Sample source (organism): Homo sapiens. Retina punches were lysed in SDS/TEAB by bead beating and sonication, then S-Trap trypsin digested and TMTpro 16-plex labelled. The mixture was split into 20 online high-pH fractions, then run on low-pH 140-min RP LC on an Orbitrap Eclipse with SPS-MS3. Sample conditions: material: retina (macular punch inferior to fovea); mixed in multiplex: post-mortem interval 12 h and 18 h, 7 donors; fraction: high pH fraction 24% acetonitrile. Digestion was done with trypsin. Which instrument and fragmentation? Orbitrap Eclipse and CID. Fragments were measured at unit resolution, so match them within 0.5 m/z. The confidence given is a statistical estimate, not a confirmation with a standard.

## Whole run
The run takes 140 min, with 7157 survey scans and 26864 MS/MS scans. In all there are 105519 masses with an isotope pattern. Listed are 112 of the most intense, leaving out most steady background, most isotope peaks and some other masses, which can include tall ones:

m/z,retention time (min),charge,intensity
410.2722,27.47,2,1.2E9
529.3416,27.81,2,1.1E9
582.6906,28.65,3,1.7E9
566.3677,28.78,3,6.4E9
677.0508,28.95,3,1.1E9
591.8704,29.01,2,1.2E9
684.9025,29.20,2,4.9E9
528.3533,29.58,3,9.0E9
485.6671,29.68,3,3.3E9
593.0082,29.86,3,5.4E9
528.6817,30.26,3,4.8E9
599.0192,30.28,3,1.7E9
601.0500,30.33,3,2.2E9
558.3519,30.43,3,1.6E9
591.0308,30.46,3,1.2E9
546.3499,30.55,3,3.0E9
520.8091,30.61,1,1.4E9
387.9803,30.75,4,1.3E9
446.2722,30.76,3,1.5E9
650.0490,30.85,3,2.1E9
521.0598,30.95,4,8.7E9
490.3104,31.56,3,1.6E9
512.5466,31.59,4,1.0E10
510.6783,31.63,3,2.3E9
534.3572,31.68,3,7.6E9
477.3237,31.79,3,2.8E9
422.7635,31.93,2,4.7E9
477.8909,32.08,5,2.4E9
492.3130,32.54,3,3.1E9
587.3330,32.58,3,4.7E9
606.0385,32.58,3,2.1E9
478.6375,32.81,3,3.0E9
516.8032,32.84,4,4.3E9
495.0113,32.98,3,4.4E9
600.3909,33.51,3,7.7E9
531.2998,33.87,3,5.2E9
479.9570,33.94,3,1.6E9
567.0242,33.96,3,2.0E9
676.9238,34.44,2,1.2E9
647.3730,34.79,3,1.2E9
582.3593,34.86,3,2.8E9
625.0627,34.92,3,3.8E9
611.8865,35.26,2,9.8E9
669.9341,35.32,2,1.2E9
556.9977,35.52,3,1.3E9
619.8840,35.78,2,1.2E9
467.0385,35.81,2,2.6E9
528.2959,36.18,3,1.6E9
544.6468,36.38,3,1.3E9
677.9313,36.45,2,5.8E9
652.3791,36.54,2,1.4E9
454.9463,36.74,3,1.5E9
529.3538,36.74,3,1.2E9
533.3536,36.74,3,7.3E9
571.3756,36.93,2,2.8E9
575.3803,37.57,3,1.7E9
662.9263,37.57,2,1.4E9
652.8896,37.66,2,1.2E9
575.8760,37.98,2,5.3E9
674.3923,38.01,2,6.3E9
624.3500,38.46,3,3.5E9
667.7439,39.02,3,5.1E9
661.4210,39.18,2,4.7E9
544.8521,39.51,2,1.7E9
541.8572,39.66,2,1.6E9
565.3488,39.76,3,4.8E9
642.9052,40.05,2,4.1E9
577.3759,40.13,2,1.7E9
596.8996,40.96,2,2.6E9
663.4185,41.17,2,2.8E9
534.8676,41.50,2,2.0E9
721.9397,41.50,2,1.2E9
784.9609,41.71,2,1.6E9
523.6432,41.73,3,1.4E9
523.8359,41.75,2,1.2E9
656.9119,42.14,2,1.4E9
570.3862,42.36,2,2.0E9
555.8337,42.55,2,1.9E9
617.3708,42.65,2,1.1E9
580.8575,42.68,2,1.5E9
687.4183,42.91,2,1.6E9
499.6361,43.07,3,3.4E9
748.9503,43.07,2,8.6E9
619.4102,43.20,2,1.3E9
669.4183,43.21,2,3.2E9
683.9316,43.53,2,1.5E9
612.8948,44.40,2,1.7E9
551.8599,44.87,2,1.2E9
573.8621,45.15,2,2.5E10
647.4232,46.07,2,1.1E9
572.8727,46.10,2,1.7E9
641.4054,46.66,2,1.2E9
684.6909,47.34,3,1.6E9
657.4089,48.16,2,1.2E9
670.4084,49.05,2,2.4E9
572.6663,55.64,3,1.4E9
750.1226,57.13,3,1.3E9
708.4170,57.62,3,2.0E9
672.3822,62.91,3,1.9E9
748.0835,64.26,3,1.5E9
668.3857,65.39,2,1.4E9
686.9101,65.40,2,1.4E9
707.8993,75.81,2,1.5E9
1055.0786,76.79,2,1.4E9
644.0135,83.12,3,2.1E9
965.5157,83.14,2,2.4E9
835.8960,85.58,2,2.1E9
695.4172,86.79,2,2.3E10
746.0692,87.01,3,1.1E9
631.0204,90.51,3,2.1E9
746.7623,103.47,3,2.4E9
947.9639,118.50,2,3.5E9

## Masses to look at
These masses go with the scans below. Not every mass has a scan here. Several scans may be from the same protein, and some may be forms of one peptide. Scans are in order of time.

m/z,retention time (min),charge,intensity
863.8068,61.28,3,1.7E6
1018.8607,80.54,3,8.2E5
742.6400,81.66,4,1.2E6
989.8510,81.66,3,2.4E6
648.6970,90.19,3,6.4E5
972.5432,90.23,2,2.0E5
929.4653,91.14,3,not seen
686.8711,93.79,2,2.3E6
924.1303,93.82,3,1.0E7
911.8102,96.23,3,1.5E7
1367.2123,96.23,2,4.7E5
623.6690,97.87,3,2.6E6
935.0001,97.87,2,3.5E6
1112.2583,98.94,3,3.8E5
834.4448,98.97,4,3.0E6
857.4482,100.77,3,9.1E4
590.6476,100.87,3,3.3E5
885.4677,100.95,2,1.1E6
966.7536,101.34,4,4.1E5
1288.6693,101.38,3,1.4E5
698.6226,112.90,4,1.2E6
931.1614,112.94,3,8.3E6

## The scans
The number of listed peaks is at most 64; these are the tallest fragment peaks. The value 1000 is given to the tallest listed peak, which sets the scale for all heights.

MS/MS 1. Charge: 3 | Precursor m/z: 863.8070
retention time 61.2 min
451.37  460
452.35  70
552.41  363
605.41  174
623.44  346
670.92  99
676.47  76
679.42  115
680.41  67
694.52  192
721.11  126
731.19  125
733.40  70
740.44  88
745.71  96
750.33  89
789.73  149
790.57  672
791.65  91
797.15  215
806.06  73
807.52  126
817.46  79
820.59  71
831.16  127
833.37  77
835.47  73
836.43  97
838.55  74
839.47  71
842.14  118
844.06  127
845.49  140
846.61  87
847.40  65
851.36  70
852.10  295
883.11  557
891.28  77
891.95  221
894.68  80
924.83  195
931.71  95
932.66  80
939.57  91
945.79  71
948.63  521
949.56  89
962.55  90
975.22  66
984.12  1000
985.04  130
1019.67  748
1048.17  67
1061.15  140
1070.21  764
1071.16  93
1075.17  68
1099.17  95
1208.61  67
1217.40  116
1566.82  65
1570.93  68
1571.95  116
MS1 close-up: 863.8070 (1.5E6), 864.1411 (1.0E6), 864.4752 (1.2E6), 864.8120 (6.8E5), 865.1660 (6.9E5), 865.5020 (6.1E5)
Match: [TMTpro]-SVSTPQSTGSAATMTALAATK[TMTpro] [0.90]
Source protein: Synergin gamma (SYNRG, Q9UMZ2)
Annotated peaks: {"y1": 451.37, "y1 13C": 452.35, "y2": 552.41, "y3-18": 605.41, "y3": 623.44, "y4-18": 676.47, "b4": 679.42, "b4 13C": 680.41, "y4": 694.52, "y12^2": 721.11, "b13^2 or y13-18^2": 740.44, "y5-17": 790.57, "y5-17 13C": 791.65, "b14-18^2": 797.15, "b14^2": 806.06, "y5": 807.52, "b16-18^2": 883.11, "b16^2": 891.95, "b17-18^2": 939.57, "b17^2": 948.63, "y7-17": 962.55, "b18-18^2": 975.22, "b18^2": 984.12, "b19^2": 1019.67, "b20-18^2": 1061.15, "b20^2": 1070.21}

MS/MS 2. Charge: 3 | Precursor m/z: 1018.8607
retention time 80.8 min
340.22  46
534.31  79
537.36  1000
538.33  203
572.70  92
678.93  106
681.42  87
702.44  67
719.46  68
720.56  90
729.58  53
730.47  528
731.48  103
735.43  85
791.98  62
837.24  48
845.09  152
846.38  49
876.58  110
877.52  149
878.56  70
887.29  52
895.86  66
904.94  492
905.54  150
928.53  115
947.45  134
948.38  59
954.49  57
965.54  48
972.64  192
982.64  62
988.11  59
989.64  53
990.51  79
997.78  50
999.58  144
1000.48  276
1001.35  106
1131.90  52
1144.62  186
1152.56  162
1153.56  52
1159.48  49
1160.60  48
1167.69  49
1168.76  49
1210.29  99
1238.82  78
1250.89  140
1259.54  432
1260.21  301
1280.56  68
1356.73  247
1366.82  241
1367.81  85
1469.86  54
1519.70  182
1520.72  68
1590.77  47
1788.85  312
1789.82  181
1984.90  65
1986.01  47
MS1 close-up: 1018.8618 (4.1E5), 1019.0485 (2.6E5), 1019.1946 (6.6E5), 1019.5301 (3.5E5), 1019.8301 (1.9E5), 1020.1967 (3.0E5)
Match: [TMTpro]-SAAPVPTAPAAGAPLM[Oxidation]DFGNDFVPPAPR [0.85]; [TMTpro]-SAAPVPTAPAAGAP[Oxidation]LMDFGNDFVPPAPR [0.05]
Localization is not certain.
Source protein: Reticulon-4 (RTN4, Q9NQC3)
Annotated peaks (best match): {"b3": 534.31, "y5": 537.36, "y5 13C": 538.33, "a5": 702.44, "b5": 730.47, "b5 13C": 731.48, "y15^2": 845.09, "b7": 928.53, "b8": 999.58, "b10": 1167.69, "b22^2": 1210.29, "b11": 1238.82, "b23-18^2": 1250.89, "b23^2": 1259.54, "b25^2": 1356.73, "b13": 1366.82, "b13 13C": 1367.81}

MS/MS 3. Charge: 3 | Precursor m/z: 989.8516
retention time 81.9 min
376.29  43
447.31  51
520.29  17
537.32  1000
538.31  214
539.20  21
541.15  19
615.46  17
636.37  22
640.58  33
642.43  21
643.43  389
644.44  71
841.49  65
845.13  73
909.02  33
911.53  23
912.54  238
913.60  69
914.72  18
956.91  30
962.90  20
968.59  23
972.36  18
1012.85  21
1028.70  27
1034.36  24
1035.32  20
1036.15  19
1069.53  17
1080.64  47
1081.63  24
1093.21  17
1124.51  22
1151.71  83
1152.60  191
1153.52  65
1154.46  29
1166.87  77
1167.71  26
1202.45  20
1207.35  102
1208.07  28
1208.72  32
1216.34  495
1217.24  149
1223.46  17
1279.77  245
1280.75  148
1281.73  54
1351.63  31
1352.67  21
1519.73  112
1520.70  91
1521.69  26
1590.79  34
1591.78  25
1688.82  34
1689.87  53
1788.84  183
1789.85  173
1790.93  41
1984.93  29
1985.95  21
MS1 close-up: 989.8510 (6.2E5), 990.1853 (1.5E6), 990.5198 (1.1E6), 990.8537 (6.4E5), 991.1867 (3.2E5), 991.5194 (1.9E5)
Compared with scan 2, this peptide measures about 87.03 Da lighter. Recurring here: scan 2's y5 and y15^2. Moved by the same mass: scan 2's b3 to 447.31 (b2 here), b5 to 643.43 (b4 here), b7 to 841.49 (b6 here), b8 to 912.54 (b7 here), b10 to 1080.64 (b9 here).
Match: [TMTpro]-AAPVPTAPAAGAPLM[Oxidation]DFGNDFVPPAPR [0.95]
Source protein: Reticulon-4 (RTN4, Q9NQC3)
Annotated peaks: {"b1": 376.29, "b2": 447.31, "y5": 537.32, "y5 13C": 538.31, "y6": 636.37, "b4": 643.43, "b4 13C": 644.44, "b6": 841.49, "y15^2": 845.13, "y17^2": 909.02, "b7": 912.54, "b7 13C": 913.60, "y20^2": 1028.70, "y10": 1069.53, "b9": 1080.64, "b9 13C": 1081.63, "b10": 1151.71, "b21^2": 1166.87, "b22-18^2": 1207.35, "b11": 1208.72, "b22^2": 1216.34, "b12": 1279.77, "b12 13C": 1280.75, "y15": 1688.82}

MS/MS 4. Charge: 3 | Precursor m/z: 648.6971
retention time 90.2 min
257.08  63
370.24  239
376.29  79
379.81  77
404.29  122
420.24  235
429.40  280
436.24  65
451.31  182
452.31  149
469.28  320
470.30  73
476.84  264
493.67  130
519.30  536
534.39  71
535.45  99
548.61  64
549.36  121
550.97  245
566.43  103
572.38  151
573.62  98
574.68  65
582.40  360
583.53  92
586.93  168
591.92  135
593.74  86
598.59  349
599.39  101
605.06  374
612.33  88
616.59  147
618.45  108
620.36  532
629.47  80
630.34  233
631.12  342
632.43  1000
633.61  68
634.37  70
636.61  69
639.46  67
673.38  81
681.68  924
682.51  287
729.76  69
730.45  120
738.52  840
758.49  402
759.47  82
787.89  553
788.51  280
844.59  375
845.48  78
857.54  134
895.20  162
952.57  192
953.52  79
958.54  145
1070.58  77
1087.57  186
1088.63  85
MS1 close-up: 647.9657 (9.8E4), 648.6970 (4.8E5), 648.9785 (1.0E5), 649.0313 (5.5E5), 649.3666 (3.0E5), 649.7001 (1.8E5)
Match: [TMTpro]-APVGEVENYVIVLTH [0.99]
Source protein: Tenascin-R (TNR, Q92752)
Annotated peaks: {"y2": 257.08, "y3": 370.24, "b1": 376.29, "b5^2": 379.81, "b6^2": 429.40, "y4-18": 451.31, "y4": 469.28, "y4 13C": 470.30, "b7^2": 493.67, "y9-18^2": 535.45, "b8^2": 550.97, "b3": 572.38, "y5": 582.40, "y5 13C": 583.53, "y10^2": 593.74, "b4": 629.47, "b9^2": 632.43, "b10^2 or y6": 681.68, "a5": 730.45, "b11^2": 738.52, "b5": 758.49, "b5 13C": 759.47, "b12^2": 787.89, "y7 or b13^2": 844.59, "b6": 857.54, "b14^2": 895.20, "y8": 958.54, "y9-17": 1070.58, "y9": 1087.57, "y9 13C": 1088.63}

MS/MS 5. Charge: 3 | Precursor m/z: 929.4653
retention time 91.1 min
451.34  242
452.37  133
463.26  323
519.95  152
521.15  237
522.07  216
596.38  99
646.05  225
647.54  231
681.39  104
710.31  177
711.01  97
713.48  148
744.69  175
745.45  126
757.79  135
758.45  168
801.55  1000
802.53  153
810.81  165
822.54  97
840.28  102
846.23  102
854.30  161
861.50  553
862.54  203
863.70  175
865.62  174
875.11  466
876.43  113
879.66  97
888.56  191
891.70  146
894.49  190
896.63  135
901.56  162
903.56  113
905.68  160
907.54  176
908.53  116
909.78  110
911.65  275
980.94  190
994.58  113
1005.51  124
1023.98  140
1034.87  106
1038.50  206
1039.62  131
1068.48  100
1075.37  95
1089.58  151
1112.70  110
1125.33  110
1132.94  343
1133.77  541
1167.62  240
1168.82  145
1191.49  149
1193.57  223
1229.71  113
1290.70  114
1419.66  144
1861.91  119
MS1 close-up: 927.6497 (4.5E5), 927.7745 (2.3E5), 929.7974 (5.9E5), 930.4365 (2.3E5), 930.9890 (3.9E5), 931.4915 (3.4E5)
Match: [TMTpro]-EYFGGFGEVESIELPM[Oxidation]DN[Deamidated]K[TMTpro] [0.90]; [TMTpro]-EYFGGFGEVESIELP[Oxidation]MDN[Deamidated]K[TMTpro] [0.10]
Localization is not certain.
Source protein: Isoform 2 of Heterogeneous nuclear ribonucleoprotein D0 (HNRNPD, Q14103-2) (or a close relative)
Annotated peaks (best match): {"y1": 451.34, "y5^2": 463.26, "y6^2": 519.95, "b9^2": 646.05, "y3": 681.39, "b10^2": 710.31, "b4 or b12-18^2": 801.55, "b12^2": 810.81, "b13^2": 875.11, "y13^2": 891.70, "y5-18": 907.54, "y5-18 13C": 908.53, "b6": 1005.51, "y6": 1038.50, "y6 13C": 1039.62, "y7": 1167.62, "b8": 1191.49, "b9": 1290.70, "b10": 1419.66, "b14": 1861.91}

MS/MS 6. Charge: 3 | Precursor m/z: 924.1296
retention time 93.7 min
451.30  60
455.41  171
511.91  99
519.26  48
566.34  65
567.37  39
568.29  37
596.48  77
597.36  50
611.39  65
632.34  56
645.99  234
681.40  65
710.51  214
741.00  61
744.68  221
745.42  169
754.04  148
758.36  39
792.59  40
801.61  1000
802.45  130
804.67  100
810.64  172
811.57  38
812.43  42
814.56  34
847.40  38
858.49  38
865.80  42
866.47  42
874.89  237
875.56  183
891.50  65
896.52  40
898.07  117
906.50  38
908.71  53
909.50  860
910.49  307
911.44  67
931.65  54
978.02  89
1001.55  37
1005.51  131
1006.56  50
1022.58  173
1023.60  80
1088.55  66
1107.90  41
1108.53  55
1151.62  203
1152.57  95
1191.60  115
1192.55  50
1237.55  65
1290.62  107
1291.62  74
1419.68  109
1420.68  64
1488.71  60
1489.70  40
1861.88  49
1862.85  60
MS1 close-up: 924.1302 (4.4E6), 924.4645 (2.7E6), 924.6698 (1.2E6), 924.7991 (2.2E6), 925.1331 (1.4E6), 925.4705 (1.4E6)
Against scan 5, the neutral mass is about 16.01 Da lighter. Recurring here: that scan's b9, b9^2, b10, b10^2, b12^2, b14, y1 and y3. Shifted by that mass, divided by the ion's charge: scan 5's y5^2 to 455.41, y6 to 1022.58, y6^2 to 511.91, y7 to 1151.62.
Match: [TMTpro]-EYFGGFGEVESIELPMDN[Deamidated]K[TMTpro] [0.99]
Source protein: Isoform 2 of Heterogeneous nuclear ribonucleoprotein D0 (HNRNPD, Q14103-2) (or a close relative)
Annotated peaks: {"y1": 451.30, "y5^2": 455.41, "y6^2": 511.91, "y2": 566.34, "b2": 597.36, "b9^2": 645.99, "y3": 681.40, "b10^2": 710.51, "y10^2": 741.00, "b11^2": 754.04, "b12-18^2 or b4": 801.61, "b12^2": 810.64, "y4": 812.43, "b5": 858.49, "y5-18": 891.50, "y5": 909.50, "y5 13C": 910.49, "b14^2": 931.65, "y6": 1022.58, "y6 13C": 1023.60, "y7": 1151.62, "y7 13C": 1152.57, "b8": 1191.60, "b8 13C": 1192.55, "b9": 1290.62, "b9 13C": 1291.62, "b10": 1419.68, "b10 13C": 1420.68, "b11-18": 1488.71, "b11-18 13C": 1489.70, "b14": 1861.88, "b14 13C": 1862.85}

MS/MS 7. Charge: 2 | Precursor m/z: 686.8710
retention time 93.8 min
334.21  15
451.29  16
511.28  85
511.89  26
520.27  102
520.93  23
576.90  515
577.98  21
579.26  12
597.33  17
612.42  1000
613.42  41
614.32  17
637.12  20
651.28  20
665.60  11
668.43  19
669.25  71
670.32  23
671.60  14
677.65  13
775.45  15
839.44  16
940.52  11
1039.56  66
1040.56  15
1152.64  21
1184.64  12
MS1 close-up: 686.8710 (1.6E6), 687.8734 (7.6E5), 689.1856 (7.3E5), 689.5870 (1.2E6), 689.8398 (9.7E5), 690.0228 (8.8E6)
Match: [TMTpro]-EELYTVLAM [0.90]
Source protein: Synergin gamma (SYNRG, Q9UMZ2)
Annotated peaks: {"y3": 334.21, "b4": 839.44, "b5": 940.52, "b6": 1039.56, "b6 13C": 1040.56, "b7": 1152.64}

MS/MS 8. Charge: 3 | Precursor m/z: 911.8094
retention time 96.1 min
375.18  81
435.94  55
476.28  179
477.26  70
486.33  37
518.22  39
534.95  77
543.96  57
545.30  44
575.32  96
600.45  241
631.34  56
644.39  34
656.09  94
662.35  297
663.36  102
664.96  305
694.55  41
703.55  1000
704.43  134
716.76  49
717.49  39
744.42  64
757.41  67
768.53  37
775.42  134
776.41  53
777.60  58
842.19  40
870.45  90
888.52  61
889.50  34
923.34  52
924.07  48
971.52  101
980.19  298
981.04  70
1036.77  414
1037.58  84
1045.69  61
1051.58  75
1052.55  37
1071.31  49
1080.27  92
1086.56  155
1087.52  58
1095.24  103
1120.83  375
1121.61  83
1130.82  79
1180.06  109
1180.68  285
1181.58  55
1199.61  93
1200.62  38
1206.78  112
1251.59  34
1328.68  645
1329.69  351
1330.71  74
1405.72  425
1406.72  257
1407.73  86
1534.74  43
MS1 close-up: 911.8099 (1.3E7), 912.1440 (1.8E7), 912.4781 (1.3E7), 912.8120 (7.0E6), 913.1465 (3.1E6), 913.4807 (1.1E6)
Match: [TMTpro]-TSYTLTDLEPGAEYIISVTAER [0.99]
Source protein: Tenascin-R (TNR, Q92752)
Annotated peaks: {"y3": 375.18, "y4": 476.28, "y4 13C": 477.26, "y5": 575.32, "b8^2": 600.45, "y6-18": 644.39, "y6": 662.35, "y6 13C": 663.36, "b9^2": 664.96, "y13-18^2": 694.55, "y13^2": 703.55, "y7": 775.42, "y7 13C": 776.41, "b12^2": 777.60, "b5": 870.45, "y8": 888.52, "y8 13C": 889.50, "b6": 971.52, "b15^2 or y18-18^2": 980.19, "b16^2": 1036.77, "y9": 1051.58, "y9 13C": 1052.55, "b17^2": 1080.27, "b7": 1086.56, "b7 13C": 1087.52, "y20^2 or b18-18^2": 1120.83, "b19^2": 1180.06, "y10": 1180.68, "b8": 1199.61, "b8 13C": 1200.62, "b20-18^2": 1206.78, "y11": 1251.59, "b9": 1328.68, "b9 13C": 1329.69, "y13": 1405.72, "y13 13C": 1406.72, "y14": 1534.74}

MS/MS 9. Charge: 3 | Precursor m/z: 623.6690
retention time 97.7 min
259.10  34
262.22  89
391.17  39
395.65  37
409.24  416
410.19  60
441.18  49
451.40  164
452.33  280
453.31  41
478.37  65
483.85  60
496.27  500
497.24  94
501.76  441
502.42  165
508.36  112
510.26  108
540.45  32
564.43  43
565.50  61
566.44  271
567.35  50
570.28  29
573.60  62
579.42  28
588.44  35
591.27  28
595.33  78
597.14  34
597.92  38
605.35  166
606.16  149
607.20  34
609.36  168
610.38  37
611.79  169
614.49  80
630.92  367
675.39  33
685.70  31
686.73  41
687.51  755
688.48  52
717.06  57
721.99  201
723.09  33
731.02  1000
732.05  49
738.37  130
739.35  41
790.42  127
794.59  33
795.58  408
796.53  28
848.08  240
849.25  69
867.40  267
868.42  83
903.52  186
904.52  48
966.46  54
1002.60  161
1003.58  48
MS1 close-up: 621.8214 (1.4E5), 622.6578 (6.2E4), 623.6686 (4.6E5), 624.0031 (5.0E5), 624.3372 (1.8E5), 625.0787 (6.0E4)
Match: [TMTpro]-QLEDLVEELSFSR [0.99]
Source protein: A-kinase anchor protein 9 (AKAP9, Q99996)
Annotated peaks: {"y2": 262.22, "y3-18": 391.17, "y3": 409.24, "y3 13C": 410.19, "b5^2": 452.33, "y8^2": 483.85, "y4": 496.27, "y4 13C": 497.24, "b6^2": 501.76, "y9^2": 540.45, "b7^2": 566.44, "y10^2": 597.92, "y5": 609.36, "y5 13C": 610.38, "b8^2": 630.92, "b3": 675.39, "b9^2": 687.51, "b10-18^2": 721.99, "b10^2": 731.02, "y6": 738.37, "y6 13C": 739.35, "b4": 790.42, "b11-18^2": 795.58, "b12^2": 848.08, "y7": 867.40, "y7 13C": 868.42, "b5": 903.52, "b5 13C": 904.52, "y8": 966.46, "b6": 1002.60, "b6 13C": 1003.58}

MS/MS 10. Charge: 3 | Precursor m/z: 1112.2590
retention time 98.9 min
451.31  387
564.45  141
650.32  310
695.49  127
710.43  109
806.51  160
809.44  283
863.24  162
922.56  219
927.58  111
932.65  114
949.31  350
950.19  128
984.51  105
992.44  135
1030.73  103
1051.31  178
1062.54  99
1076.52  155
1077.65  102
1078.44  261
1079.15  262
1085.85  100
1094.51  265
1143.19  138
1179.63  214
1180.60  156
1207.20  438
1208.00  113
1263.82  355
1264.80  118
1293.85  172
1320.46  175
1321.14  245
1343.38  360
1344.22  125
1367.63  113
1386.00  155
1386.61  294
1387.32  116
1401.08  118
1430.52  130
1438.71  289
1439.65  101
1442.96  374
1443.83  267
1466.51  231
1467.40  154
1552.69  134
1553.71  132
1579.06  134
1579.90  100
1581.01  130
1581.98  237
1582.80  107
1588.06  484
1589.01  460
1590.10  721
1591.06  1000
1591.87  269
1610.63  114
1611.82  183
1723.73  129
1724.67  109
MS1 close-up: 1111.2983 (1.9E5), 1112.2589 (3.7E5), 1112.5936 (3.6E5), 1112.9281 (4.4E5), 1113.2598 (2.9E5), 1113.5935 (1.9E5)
Match: [TMTpro]-VMDVTEDEEEEIK[TMTpro]QEINMLK[TMTpro] [0.99]
Source protein: Misshapen-like kinase 1 (MINK1, Q8N4C8)
Annotated peaks: {"y1": 451.31, "y2": 564.45, "b3": 650.32, "y3": 695.49, "y4": 809.44, "y5": 922.56, "y10^2": 927.58, "y11^2": 992.44, "b7-18": 1076.52, "b7-18 13C": 1077.65, "b13^2": 1078.44, "b7": 1094.51, "y7": 1179.63, "y7 13C": 1180.60, "b15^2": 1207.20, "b16^2": 1263.82, "y16^2": 1293.85, "b17^2": 1321.14, "y17^2": 1343.38, "b18^2": 1386.61, "y18^2": 1401.08, "b19^2": 1442.96, "y19^2": 1466.51, "b11": 1610.63, "y8": 1611.82, "b12": 1723.73, "b12 13C": 1724.67}

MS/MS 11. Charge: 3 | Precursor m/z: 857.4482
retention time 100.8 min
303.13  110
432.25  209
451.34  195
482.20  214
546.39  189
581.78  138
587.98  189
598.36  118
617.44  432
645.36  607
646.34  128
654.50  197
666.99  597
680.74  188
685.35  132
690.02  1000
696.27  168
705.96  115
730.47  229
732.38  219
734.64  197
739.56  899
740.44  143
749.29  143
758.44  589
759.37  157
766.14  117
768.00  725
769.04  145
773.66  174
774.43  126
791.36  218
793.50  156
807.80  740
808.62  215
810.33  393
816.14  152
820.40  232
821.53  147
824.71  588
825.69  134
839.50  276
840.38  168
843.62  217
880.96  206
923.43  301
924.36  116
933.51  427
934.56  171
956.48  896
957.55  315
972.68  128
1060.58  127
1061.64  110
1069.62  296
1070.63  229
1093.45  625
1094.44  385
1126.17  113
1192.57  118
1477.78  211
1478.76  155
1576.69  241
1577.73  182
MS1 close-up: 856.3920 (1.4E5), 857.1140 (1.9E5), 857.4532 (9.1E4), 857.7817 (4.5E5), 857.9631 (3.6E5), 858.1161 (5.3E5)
Match: [TMTpro]-TELTALGTTDAVGLLNC[Trioxidation]LEQR [0.85]
Source protein: A-kinase anchor protein 9 (AKAP9, Q99996)
Annotated peaks: {"y2": 303.13, "y3": 432.25, "b8^2": 546.39, "b10-18^2": 645.36, "b10^2": 654.50, "y12-18^2 or b11-18^2": 680.74, "b11^2 or y12^2": 690.02, "y5": 696.27, "b12-18^2": 730.47, "b12^2": 739.56, "b4": 749.29, "b13^2": 768.00, "y14^2": 791.36, "y6": 810.33, "b5": 820.40, "b5 13C": 821.53, "b14^2": 824.71, "b15^2": 880.96, "y7": 923.43, "y7 13C": 924.36, "b6": 933.51, "b6 13C": 934.56, "y9": 1093.45, "y9 13C": 1094.44, "y10 or b9": 1192.57, "b12": 1477.78, "b12 13C": 1478.76}

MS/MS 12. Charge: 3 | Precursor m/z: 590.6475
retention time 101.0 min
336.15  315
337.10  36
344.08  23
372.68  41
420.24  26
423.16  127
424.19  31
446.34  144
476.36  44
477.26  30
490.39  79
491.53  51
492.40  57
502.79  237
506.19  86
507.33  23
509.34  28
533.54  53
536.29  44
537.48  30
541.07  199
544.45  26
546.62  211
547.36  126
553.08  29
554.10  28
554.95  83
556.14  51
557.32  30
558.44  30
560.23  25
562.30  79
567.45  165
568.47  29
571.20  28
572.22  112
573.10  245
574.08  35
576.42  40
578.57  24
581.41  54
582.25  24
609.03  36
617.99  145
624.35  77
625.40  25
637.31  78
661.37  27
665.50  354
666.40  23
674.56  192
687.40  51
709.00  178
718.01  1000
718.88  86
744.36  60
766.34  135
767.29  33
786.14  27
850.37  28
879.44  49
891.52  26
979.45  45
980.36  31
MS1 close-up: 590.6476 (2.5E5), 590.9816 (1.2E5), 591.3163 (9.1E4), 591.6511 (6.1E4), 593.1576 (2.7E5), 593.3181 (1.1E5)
Match: [TMTpro]-DPAVGFLETISPGY [0.90]
Source protein: Lysosomal acid glucosylceramidase (GBA1, P04062)
Annotated peaks: {"y3": 336.15, "b1": 420.24, "y4": 423.16, "y4 13C": 424.19, "b6^2": 446.34, "b7^2": 502.79, "y5": 536.29, "b8^2": 567.45, "b9^2": 617.99, "y6": 637.31, "b10-18^2": 665.50, "b10^2": 674.56, "b4": 687.40, "b11-18^2": 709.00, "b11^2": 718.01, "b5": 744.36, "y7": 766.34, "y7 13C": 767.29, "y8": 879.44, "b6": 891.52}

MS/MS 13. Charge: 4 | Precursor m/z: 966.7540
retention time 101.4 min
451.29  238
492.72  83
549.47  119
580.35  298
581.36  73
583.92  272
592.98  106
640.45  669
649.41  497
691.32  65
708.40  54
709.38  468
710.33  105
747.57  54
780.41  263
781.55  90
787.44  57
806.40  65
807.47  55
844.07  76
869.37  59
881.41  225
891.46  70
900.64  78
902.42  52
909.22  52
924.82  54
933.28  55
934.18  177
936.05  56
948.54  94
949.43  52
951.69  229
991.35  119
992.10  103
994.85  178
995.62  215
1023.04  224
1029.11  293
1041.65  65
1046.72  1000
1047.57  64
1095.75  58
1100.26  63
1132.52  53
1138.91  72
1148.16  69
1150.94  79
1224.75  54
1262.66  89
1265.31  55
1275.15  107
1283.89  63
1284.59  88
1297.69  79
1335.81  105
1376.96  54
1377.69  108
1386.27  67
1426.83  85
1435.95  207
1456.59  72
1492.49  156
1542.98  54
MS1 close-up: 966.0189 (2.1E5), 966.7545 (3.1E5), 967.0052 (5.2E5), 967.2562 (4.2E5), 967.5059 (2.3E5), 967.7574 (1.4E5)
Match: [TMTpro]-ISHLNDLSIPVDEEDPSEDIFTVLTAEEK[TMTpro] [0.99]
Source protein: Pseudouridylate synthase 7 homolog (PUS7, Q96PZ0)
Annotated peaks: {"y1": 451.29, "b6^2": 492.72, "b7^2": 549.47, "y2": 580.35, "y2 13C": 581.36, "b8^2": 592.98, "b9-18^2": 640.45, "b9^2": 649.41, "y3-18": 691.32, "y3": 709.38, "y3 13C": 710.33, "b11^2": 747.57, "y4": 780.41, "y4 13C": 781.55, "y5": 881.41, "b14^2": 934.18, "b15^2": 991.35, "b18^2": 1148.16, "y20-18^2": 1275.15, "y20^2": 1284.59, "b9": 1297.69, "b21^2": 1335.81, "b22^2": 1386.27, "b23-18^2": 1426.83, "b23^2": 1435.95, "b24^2": 1492.49, "b25^2": 1542.98}

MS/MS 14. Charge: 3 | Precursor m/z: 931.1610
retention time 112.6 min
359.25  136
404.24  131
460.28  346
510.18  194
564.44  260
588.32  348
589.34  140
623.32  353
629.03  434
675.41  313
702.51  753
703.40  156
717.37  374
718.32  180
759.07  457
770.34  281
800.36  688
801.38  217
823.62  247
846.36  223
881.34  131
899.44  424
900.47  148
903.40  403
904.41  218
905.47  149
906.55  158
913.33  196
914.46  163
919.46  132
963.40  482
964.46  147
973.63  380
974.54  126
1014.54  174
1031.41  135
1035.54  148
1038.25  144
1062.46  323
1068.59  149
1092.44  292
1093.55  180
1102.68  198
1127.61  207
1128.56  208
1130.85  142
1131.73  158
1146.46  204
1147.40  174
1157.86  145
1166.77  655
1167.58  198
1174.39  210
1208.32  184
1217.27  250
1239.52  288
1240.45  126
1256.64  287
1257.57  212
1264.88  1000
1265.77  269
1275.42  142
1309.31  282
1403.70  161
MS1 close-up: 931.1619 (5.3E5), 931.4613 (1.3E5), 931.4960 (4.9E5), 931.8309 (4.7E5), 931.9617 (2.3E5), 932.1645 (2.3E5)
Match: [TMTpro]-VLSAPELLEFLEDQGEEGATLAR [0.99]
Source protein: 1-phosphatidylinositol 4,5-bisphosphate phosphodiesterase delta-3 (PLCD3, Q8N3E9)
Annotated peaks: {"y3": 359.25, "b1": 404.24, "y4": 460.28, "y6": 588.32, "y6 13C": 589.34, "b4": 675.41, "b10^2": 702.51, "y7": 717.37, "y7 13C": 718.32, "b11^2": 759.07, "b12^2": 823.62, "y8": 846.36, "y9": 903.40, "y9 13C": 904.41, "b15^2": 973.63, "b7": 1014.54, "y10": 1031.41, "b16^2": 1038.25, "b17^2": 1102.68, "b8": 1127.61, "y11": 1146.46, "y11 13C": 1147.40, "b19^2": 1166.77, "b20-18^2": 1208.32, "b20^2": 1217.27, "b9": 1256.64, "b9 13C": 1257.57, "b21-18^2": 1264.88, "y12": 1275.42, "b22^2": 1309.31, "b10": 1403.70}

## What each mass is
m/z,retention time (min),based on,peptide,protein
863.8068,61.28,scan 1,[TMTpro]-SVSTPQSTGSAATMTALAATK[TMTpro],SYNRG
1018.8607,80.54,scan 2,[TMTpro]-SAAPVPTAPAAGAPLM[Oxidation]DFGNDFVPPAPR (site uncertain),RTN4
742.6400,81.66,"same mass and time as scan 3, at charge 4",[TMTpro]-AAPVPTAPAAGAPLM[Oxidation]DFGNDFVPPAPR,RTN4
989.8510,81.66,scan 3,[TMTpro]-AAPVPTAPAAGAPLM[Oxidation]DFGNDFVPPAPR,RTN4
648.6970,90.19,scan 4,[TMTpro]-APVGEVENYVIVLTH,TNR
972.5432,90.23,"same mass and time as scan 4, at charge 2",[TMTpro]-APVGEVENYVIVLTH,TNR
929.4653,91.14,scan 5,[TMTpro]-EYFGGFGEVESIELPM[Oxidation]DN[Deamidated]K[TMTpro] (site uncertain),HNRNPD (or a close relative)
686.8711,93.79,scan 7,[TMTpro]-EELYTVLAM,SYNRG
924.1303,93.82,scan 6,[TMTpro]-EYFGGFGEVESIELPMDN[Deamidated]K[TMTpro],HNRNPD (or a close relative)
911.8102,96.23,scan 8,[TMTpro]-TSYTLTDLEPGAEYIISVTAER,TNR
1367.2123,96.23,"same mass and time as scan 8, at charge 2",[TMTpro]-TSYTLTDLEPGAEYIISVTAER,TNR
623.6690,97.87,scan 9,[TMTpro]-QLEDLVEELSFSR,AKAP9
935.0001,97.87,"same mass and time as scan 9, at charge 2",[TMTpro]-QLEDLVEELSFSR,AKAP9
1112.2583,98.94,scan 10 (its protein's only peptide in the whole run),[TMTpro]-VMDVTEDEEEEIK[TMTpro]QEINMLK[TMTpro],MINK1 (rests on one peptide)
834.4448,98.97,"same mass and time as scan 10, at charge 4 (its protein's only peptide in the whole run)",[TMTpro]-VMDVTEDEEEEIK[TMTpro]QEINMLK[TMTpro],MINK1 (rests on one peptide)
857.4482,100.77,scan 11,[TMTpro]-TELTALGTTDAVGLLNC[Trioxidation]LEQR,AKAP9
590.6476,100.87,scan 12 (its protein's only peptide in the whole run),[TMTpro]-DPAVGFLETISPGY,GBA1 (rests on one peptide)
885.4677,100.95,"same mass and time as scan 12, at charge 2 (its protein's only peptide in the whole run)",[TMTpro]-DPAVGFLETISPGY,GBA1 (rests on one peptide)
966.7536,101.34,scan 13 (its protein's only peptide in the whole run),[TMTpro]-ISHLNDLSIPVDEEDPSEDIFTVLTAEEK[TMTpro],PUS7 (rests on one peptide)
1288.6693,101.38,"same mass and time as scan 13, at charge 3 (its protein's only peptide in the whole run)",[TMTpro]-ISHLNDLSIPVDEEDPSEDIFTVLTAEEK[TMTpro],PUS7 (rests on one peptide)
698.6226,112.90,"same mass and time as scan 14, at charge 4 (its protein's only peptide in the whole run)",[TMTpro]-VLSAPELLEFLEDQGEEGATLAR,PLCD3 (rests on one peptide)
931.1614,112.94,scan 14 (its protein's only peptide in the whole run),[TMTpro]-VLSAPELLEFLEDQGEEGATLAR,PLCD3 (rests on one peptide)

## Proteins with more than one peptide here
- Scans 1 and 7: 2 peptides of Synergin gamma (SYNRG, Q9UMZ2). These scans cover residues 353-361 and 642-662 of its 1314 residues.
- Scans 2 and 3: 2 peptides of Reticulon-4 (RTN4, Q9NQC3). These scans cover residues 64-91 of its 1192 residues.
- Scans 4 and 8: 2 peptides of Tenascin-R (TNR, Q92752). These scans cover residues 737-758 and 975-989 of its 1358 residues.
- Scans 9 and 11: 2 peptides of A-kinase anchor protein 9 (AKAP9, Q99996). These scans cover residues 529-541 and 3047-3067 of its 3907 residues.